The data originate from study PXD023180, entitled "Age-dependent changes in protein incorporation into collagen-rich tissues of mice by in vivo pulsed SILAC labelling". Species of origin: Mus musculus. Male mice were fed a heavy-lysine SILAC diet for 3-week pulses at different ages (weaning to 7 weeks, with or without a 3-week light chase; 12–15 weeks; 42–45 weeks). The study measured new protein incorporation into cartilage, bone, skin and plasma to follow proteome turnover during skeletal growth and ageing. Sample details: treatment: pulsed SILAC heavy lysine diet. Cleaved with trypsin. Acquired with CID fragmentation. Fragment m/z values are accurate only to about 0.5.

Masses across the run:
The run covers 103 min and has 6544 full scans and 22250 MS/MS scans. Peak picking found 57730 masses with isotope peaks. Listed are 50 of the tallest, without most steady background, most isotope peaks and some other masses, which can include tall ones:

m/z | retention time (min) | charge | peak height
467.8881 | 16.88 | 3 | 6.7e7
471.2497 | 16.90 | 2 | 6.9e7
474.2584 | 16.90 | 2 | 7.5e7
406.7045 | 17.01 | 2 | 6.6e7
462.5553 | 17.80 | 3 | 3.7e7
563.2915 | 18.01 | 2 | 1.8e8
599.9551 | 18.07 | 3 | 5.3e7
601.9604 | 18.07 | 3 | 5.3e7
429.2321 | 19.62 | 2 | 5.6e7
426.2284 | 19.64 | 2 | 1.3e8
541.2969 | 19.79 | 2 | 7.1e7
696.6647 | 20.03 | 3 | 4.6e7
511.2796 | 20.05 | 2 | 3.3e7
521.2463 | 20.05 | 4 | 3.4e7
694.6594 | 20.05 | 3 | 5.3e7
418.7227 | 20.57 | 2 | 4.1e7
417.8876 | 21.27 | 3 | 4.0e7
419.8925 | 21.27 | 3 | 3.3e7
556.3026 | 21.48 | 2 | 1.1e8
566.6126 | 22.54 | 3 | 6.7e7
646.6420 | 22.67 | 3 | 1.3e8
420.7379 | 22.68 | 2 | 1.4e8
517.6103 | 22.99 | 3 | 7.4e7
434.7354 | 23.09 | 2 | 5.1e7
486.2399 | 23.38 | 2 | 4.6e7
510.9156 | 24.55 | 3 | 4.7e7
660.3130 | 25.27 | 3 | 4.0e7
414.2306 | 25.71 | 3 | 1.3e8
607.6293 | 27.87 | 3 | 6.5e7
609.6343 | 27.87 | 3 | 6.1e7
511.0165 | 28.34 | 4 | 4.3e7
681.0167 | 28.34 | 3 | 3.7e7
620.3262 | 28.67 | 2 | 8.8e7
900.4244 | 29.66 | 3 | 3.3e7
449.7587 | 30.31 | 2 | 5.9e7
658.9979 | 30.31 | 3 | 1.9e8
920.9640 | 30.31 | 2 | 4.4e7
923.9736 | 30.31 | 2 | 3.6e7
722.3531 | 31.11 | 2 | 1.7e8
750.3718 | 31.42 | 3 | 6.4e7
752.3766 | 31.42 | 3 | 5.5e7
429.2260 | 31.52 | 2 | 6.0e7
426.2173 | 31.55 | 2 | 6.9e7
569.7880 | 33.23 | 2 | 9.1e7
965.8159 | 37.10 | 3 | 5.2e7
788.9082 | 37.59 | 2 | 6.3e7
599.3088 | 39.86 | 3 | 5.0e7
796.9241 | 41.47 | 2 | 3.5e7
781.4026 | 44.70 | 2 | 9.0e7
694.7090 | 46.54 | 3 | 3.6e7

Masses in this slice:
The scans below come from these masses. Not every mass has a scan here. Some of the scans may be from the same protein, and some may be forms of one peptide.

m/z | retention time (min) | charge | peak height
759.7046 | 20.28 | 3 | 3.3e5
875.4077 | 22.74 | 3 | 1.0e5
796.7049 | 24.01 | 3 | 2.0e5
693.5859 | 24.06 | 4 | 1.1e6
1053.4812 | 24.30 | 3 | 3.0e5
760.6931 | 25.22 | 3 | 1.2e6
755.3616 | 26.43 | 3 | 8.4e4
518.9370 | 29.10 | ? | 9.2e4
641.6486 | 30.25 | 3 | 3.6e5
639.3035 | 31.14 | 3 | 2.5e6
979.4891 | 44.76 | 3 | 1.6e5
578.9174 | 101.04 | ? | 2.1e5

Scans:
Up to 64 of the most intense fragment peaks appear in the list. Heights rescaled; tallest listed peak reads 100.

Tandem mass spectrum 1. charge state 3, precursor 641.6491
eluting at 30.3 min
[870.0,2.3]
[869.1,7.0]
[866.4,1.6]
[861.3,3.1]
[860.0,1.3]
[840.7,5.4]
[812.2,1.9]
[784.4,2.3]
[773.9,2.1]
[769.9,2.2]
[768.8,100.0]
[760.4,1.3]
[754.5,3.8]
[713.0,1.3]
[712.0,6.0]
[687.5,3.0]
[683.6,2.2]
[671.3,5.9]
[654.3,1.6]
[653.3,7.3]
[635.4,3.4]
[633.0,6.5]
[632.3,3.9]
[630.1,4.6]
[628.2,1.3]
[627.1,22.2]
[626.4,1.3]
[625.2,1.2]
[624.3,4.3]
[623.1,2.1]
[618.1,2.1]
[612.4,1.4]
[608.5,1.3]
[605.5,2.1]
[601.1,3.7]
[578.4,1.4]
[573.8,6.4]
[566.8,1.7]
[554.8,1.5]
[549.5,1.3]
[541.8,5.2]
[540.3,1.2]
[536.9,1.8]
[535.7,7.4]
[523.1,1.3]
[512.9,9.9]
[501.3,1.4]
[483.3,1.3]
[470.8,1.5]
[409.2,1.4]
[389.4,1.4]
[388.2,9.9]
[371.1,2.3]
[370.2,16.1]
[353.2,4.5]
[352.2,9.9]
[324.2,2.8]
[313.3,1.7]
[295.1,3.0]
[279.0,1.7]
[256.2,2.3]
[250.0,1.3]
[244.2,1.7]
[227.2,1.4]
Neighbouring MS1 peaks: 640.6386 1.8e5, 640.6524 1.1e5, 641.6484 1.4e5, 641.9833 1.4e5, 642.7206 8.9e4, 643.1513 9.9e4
Fragment ions: {"627.1": "y13^2+", "683.6": "y14^2+", "712.0": "y15^2+", "768.8": "y16^2+", "512.9": "y16^3+", "869.1": "y19^2+", "388.2": "b5", "671.3": "b8", "784.4": "b9", "370.2": "b5-H2O", "653.3": "b8-H2O", "371.1": "b5-H2O iso1", "654.3": "b8-H2O iso1"}
Leading candidate: GEGGSP(ox)GLP(ox)GIAGPRGGP(ox)GER (70%) / GEGGSP(ox)GLP(ox)GIAGP(ox)RGGPGER (5%)
The fragments leave the site open.
From: Collagen alpha-1(III) chain (Col3a1, P08121), if the peptide is right

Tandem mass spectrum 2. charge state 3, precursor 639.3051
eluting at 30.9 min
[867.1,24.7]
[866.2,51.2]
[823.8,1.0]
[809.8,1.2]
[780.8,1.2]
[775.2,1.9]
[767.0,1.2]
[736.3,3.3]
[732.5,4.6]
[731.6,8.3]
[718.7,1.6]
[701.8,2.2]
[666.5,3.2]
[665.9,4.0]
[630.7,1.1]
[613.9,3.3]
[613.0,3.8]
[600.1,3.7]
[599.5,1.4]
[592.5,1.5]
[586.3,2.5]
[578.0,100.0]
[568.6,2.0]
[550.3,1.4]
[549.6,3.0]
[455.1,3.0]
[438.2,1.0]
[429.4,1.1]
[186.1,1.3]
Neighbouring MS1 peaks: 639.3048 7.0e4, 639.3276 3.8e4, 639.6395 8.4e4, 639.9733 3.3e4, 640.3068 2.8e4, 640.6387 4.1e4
Fragment ions: {"665.9": "y14^2+", "731.6": "y15^2+", "866.2": "y18^2+", "578.0": "y18^3+", "455.1": "b5", "586.3": "b6", "736.3": "b15^2+", "613.0": "b13-H2O^2+"}
Leading candidate: GQP(ox)GVMGFP(ox)GPKGNDGAP(ox)GK (35%)
From: Collagen alpha-1(III) chain (Col3a1, P08121), if the peptide is right

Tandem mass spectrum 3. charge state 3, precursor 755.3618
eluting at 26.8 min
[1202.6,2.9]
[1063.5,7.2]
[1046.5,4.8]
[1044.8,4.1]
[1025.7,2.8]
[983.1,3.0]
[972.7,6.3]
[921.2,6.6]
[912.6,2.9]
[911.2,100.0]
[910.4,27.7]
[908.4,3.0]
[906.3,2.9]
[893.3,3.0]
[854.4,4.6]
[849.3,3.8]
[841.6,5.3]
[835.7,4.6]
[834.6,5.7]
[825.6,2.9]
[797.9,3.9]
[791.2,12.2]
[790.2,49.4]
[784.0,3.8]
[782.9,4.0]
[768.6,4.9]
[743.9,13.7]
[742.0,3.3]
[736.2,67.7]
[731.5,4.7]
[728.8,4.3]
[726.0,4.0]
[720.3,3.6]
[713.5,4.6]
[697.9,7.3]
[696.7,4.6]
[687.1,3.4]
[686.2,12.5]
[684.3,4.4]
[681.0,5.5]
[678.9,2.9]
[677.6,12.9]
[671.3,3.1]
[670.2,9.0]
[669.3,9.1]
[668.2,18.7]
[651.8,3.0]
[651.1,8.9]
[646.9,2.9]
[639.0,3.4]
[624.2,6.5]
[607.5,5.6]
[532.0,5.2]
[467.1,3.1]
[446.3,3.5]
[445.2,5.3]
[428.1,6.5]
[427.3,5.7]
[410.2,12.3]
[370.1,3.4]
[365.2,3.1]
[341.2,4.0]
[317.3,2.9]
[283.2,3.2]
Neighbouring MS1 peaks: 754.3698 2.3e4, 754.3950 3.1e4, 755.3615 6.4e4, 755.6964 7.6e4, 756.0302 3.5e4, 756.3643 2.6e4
Fragment ions: {"908.4": "y10", "677.6": "y15^2+", "790.2": "y18^2+", "825.6": "y19^2+", "736.2": "y25^3+", "686.2": "b8", "911.2": "b11", "1202.6": "b14", "678.9": "b16^2+", "668.2": "b8-H2O", "893.3": "b11-H2O", "910.4": "b21^2+ or y21^2+", "669.3": "b8-H2O iso1", "687.1": "b8 iso1"}
Leading candidate: GENGSP(ox)GAPGAPGHPGPP(ox)GPVGPSGK (30%)
From: Collagen alpha-1(III) chain (Col3a1, P08121), if the peptide is right

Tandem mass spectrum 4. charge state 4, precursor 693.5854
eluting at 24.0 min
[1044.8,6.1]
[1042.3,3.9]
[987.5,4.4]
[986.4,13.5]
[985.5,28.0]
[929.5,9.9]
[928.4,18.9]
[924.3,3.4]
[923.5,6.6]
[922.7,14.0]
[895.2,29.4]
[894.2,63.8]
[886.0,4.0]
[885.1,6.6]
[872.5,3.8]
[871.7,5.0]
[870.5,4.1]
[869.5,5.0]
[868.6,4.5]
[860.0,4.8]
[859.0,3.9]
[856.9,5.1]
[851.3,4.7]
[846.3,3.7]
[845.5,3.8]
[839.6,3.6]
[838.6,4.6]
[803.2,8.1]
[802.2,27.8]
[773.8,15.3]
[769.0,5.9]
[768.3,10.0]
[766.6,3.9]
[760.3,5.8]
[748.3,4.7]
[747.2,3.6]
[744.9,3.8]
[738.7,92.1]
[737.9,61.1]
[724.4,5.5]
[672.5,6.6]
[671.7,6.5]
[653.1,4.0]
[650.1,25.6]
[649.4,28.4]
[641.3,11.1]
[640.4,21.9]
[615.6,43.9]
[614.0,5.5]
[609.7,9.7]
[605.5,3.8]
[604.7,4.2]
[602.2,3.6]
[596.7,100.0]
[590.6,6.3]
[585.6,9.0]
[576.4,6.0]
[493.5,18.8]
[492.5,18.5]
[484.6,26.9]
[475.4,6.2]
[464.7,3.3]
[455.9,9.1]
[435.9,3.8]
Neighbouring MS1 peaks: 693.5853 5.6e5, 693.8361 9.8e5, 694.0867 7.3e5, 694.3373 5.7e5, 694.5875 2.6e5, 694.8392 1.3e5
Fragment ions: {"724.4": "y7", "737.9": "y16^2+", "492.5": "y16^3+", "802.2": "y18^2+", "845.5": "y19^2+", "894.2": "y20^2+", "596.7": "y20^3+", "922.7": "y21^2+", "615.6": "y21^3+", "602.2": "b6", "760.3": "b8", "928.4": "b10", "985.5": "b11", "493.5": "b11^2+", "585.6": "b13^2+", "649.4": "b15^2+", "640.4": "b15-H2O^2+", "773.8": "y17^2+ or b18-H2O^2+", "929.5": "b10 iso1", "986.4": "b11 iso1"}
Leading candidate: SGDRGETGPAGPSGAP(ox)GPAGARGAP(ox)GPQGPR (50%)
From: Collagen alpha-1(III) chain (Col3a1, P08121), if the peptide is right

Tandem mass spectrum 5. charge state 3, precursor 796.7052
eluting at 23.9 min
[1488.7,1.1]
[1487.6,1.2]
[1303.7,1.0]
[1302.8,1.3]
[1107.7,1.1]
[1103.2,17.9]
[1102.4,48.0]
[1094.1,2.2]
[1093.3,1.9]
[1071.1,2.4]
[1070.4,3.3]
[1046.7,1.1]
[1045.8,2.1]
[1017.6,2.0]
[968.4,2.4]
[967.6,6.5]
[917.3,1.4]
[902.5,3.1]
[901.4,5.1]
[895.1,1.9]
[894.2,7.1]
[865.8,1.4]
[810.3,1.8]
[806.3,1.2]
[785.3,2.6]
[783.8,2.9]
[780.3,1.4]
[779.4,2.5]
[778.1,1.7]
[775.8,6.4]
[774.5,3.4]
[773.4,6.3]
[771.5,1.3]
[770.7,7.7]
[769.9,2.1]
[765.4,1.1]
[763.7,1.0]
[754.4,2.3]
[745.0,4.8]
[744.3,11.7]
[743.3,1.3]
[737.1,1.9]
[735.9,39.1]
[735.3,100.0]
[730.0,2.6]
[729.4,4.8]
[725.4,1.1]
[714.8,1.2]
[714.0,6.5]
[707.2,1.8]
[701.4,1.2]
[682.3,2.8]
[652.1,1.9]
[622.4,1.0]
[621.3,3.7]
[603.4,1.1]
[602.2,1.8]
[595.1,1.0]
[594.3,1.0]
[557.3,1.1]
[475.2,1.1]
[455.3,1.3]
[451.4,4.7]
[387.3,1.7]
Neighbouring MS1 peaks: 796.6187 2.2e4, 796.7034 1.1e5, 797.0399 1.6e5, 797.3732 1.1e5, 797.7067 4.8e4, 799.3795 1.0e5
Fragment ions: {"773.4": "y7", "451.4": "y9^2+", "894.2": "y18^2+", "967.6": "y19^2+", "1045.8": "y21^2+", "1102.4": "y22^2+", "744.3": "b15^2+", "735.3": "y15^2+ or y22^3+", "774.5": "y7 iso1"}
Leading candidate: GQP(ox)GVM(ox)GFP(ox)GPKGNDGAP(ox)GKNGER (65%) / GQP(ox)GVM(ox)GFPGP(ox)KGNDGAP(ox)GKNGER (5%)
The fragments leave the site open.
From: Collagen alpha-1(III) chain (Col3a1, P08121), if the peptide is right

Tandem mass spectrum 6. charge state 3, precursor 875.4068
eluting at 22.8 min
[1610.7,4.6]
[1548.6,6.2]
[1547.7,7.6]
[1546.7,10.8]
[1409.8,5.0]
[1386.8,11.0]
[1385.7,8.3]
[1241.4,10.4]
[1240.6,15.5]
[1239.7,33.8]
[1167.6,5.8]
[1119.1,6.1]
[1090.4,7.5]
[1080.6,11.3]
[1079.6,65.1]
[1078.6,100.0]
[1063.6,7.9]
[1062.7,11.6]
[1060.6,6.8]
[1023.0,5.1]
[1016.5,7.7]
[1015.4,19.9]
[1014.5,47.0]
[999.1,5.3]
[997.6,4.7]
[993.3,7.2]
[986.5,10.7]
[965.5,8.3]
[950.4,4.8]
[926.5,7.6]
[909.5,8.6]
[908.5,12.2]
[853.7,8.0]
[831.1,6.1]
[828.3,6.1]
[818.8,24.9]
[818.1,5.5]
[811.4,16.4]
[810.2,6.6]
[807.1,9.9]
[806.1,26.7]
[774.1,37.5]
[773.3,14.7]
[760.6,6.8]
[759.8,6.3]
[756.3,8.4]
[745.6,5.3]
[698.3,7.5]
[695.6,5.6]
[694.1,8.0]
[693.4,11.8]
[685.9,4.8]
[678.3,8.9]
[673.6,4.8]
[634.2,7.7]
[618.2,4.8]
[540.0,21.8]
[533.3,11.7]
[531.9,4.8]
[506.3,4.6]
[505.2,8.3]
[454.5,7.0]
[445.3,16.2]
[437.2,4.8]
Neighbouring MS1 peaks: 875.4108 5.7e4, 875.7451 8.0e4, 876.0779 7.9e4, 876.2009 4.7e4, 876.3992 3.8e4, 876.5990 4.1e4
Fragment ions: {"445.3": "y5", "811.4": "y9", "908.5": "y10", "965.5": "y11", "1078.6": "y12", "540.0": "y12^2+", "1385.7": "y15", "693.4": "y15^2+", "1610.7": "y18", "806.1": "y18^2+", "773.3": "b8", "1014.5": "b11", "1546.7": "b17", "774.1": "b17^2+", "1119.1": "b25^2+", "1167.6": "b26^2+", "1239.7": "b28^2+", "1060.6": "y12-H2O", "756.3": "b8-NH3", "986.5": "a11", "909.5": "y10 iso1", "1015.4": "b11 iso1", "1079.6": "y12 iso1", "1547.7": "b17 iso1"}
Leading candidate: GDRGENGSP(ox)GAPGAP(ox)GHP(ox)GPP(ox)GPVGPSGK (40%)
From: Collagen alpha-1(III) chain (Col3a1, P08121), if the peptide is right

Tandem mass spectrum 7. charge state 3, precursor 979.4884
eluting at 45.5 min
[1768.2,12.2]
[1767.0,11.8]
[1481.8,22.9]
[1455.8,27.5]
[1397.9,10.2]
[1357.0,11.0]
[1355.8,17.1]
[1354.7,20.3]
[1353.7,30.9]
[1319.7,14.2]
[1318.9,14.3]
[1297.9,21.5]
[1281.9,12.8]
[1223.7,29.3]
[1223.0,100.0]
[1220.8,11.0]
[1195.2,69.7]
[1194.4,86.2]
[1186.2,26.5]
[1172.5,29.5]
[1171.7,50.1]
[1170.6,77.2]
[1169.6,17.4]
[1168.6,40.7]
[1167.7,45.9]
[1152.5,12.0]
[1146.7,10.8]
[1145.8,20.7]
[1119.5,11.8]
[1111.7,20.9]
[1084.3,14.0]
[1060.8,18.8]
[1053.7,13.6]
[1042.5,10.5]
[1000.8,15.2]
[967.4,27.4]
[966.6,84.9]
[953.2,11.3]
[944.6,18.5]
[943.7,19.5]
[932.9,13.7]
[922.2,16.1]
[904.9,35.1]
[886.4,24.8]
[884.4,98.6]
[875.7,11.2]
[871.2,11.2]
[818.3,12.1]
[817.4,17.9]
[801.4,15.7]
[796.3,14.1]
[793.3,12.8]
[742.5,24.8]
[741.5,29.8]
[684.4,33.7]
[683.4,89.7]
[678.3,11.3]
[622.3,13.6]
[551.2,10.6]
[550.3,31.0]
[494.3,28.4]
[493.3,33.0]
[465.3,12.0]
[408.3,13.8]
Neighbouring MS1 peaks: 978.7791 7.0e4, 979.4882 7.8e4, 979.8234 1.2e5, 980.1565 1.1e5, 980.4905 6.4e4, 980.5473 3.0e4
Fragment ions: {"683.4": "y7", "966.6": "y10", "1053.7": "y11", "1167.7": "y13", "1353.7": "y15", "1481.8": "y16", "741.5": "y16^2+", "1767.0": "y19", "1060.8": "y23^2+", "1145.8": "y25^2+", "1194.4": "y26^2+", "1223.0": "y27^2+", "493.3": "b6", "550.3": "b7", "817.4": "b10", "1170.6": "b14", "1455.8": "b17", "1318.9": "y29-H2O^2+", "465.3": "a6", "904.9": "b21-H2O^2+ or y30^3+", "1042.5": "b13 or b24^2+", "551.2": "b7 iso1", "684.4": "y7 iso1", "818.3": "b10 iso1", "967.4": "y10 iso1", "1168.6": "y13 iso1", "1171.7": "b14 iso1", "1354.7": "y15 iso1"}
Leading candidate: GPAGPIGPP(ox)GPAGQP(ox)GDKGEGGSP(ox)GLP(ox)GIAGPR (35%)
From: Collagen alpha-1(III) chain (Col3a1, P08121), if the peptide is right

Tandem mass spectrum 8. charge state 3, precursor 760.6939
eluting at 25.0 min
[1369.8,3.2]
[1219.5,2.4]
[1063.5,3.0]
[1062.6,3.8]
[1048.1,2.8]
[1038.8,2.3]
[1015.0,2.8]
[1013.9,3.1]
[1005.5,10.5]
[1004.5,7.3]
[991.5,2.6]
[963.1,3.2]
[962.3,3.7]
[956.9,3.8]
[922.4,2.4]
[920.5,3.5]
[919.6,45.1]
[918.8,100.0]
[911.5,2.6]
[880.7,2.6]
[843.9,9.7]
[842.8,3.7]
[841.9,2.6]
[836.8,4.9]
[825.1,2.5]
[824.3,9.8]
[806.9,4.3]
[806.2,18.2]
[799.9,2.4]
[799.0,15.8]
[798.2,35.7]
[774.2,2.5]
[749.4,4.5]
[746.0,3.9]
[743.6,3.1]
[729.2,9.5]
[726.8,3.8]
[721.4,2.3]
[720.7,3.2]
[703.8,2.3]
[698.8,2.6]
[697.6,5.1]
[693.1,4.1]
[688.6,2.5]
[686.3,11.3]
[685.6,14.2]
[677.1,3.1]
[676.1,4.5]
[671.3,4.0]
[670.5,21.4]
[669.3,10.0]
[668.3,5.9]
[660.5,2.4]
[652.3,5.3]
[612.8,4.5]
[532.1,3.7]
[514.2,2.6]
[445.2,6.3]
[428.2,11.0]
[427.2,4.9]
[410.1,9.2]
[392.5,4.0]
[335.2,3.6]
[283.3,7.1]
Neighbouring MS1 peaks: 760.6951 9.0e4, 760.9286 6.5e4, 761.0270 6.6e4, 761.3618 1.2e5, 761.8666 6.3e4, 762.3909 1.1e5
Fragment ions: none
Leading candidate: unidentified

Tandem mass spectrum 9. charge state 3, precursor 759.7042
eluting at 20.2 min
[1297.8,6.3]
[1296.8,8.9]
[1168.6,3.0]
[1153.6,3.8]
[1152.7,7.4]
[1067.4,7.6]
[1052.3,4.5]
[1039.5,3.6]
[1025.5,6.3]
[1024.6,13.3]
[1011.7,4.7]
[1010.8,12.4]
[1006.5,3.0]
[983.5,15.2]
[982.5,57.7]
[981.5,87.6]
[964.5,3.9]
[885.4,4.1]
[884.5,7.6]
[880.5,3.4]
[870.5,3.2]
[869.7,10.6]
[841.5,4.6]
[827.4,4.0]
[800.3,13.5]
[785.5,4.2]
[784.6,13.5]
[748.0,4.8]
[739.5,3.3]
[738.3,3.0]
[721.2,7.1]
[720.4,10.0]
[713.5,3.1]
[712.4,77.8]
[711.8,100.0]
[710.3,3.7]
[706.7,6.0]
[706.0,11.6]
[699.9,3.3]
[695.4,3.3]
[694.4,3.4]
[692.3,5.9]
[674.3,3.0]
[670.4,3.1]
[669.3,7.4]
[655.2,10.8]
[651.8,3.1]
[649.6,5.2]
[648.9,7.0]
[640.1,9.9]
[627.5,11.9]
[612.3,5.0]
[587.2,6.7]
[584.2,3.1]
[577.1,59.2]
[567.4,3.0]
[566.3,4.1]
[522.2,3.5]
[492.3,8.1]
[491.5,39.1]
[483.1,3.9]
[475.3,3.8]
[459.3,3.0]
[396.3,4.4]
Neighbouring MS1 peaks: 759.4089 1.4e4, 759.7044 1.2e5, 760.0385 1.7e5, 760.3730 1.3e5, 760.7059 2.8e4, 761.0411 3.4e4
Fragment ions: {"475.3": "y4", "612.3": "y5", "669.3": "y6", "827.4": "y8", "884.5": "y9", "981.5": "y10", "491.5": "y10^2+", "627.5": "y13^2+", "720.4": "y15^2+", "784.6": "y16^2+", "869.7": "y18^2+", "655.2": "y20^3+", "1010.8": "y21^2+", "711.8": "y22^3+", "710.3": "b8", "1024.6": "b11", "1168.6": "b13", "1296.8": "b14", "648.9": "b14^2+", "1006.5": "b11-H2O", "640.1": "b14-H2O^2+ or b21^3+", "670.4": "y6 iso1", "885.4": "y9 iso1", "982.5": "y10 iso1", "1025.5": "b11 iso1", "1297.8": "b14 iso1"}
Leading candidate: GSP(ox)GPQGIKGESGKPGASGHNGER (75%)
From: Collagen alpha-1(III) chain (Col3a1, P08121), if the peptide is right

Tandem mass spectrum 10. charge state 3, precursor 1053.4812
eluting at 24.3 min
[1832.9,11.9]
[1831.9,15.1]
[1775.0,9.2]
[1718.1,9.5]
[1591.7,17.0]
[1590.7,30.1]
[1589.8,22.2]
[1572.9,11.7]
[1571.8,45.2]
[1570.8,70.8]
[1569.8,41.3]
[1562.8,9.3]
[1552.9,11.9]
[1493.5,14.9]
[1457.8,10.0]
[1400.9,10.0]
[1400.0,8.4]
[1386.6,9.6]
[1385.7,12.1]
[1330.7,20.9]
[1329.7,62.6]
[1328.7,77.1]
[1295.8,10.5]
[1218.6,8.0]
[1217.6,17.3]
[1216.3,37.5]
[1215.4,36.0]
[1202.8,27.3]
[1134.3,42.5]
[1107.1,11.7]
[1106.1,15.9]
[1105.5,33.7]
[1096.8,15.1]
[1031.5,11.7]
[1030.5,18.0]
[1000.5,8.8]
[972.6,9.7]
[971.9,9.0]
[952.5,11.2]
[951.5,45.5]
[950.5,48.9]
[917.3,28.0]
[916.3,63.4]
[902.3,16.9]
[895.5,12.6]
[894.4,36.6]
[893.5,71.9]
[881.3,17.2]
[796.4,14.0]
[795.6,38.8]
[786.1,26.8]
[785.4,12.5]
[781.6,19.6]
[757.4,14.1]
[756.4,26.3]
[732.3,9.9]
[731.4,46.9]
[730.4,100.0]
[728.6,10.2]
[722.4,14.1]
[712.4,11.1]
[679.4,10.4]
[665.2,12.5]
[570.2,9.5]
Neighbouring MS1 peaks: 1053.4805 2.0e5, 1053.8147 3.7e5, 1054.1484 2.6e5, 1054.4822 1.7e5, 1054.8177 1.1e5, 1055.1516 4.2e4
Fragment ions: {"730.4": "y7", "1328.7": "y13", "1569.8": "y16", "785.4": "y16^2+", "1105.5": "y23^2+", "756.4": "b8", "893.5": "b9", "950.5": "b10", "1217.6": "b13", "1385.7": "b15", "1589.8": "b17", "795.6": "b17^2+", "972.6": "b21^2+", "1215.4": "b26^2+", "1400.0": "b30^2+", "712.4": "y7-H2O", "916.3": "b20^2+ or y9", "971.9": "y20^2+ or y30-H2O^3+", "1030.5": "y10 or b11-NH3", "731.4": "y7 iso1", "757.4": "b8 iso1", "894.4": "b9 iso1", "1218.6": "b13 iso1", "1329.7": "y13 iso1", "1386.6": "b15 iso1"}
Leading candidate: GGP(ox)GERGEHGPP(ox)GPAGFP(ox)GAP(ox)GQNGEP(ox)GAKGER (35%)
From: Collagen alpha-1(III) chain (Col3a1, P08121), if the peptide is right

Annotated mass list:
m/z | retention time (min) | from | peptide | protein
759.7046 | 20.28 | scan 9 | GSP(ox)GPQGIKGESGKPGASGHNGER (uncertain) | Col3a1, if the peptide is right
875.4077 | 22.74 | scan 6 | GDRGENGSP(ox)GAPGAP(ox)GHP(ox)GPP(ox)GPVGPSGK (only a guess) | Col3a1, if the peptide is right
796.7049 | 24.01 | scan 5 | GQP(ox)GVM(ox)GFP(ox)GPKGNDGAP(ox)GKNGER (uncertain) | Col3a1, if the peptide is right
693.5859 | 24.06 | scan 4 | SGDRGETGPAGPSGAP(ox)GPAGARGAP(ox)GPQGPR (uncertain) | Col3a1, if the peptide is right
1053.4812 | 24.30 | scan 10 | GGP(ox)GERGEHGPP(ox)GPAGFP(ox)GAP(ox)GQNGEP(ox)GAKGER (only a guess) | Col3a1, if the peptide is right
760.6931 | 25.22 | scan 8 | unlabelled | -
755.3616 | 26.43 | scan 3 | GENGSP(ox)GAPGAPGHPGPP(ox)GPVGPSGK (only a guess) | Col3a1, if the peptide is right
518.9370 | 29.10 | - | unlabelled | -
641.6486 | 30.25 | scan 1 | GEGGSP(ox)GLP(ox)GIAGPRGGP(ox)GER (uncertain) | Col3a1, if the peptide is right
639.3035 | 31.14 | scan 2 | GQP(ox)GVMGFP(ox)GPKGNDGAP(ox)GK (only a guess) | Col3a1, if the peptide is right
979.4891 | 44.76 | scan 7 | GPAGPIGPP(ox)GPAGQP(ox)GDKGEGGSP(ox)GLP(ox)GIAGPR (only a guess) | Col3a1, if the peptide is right
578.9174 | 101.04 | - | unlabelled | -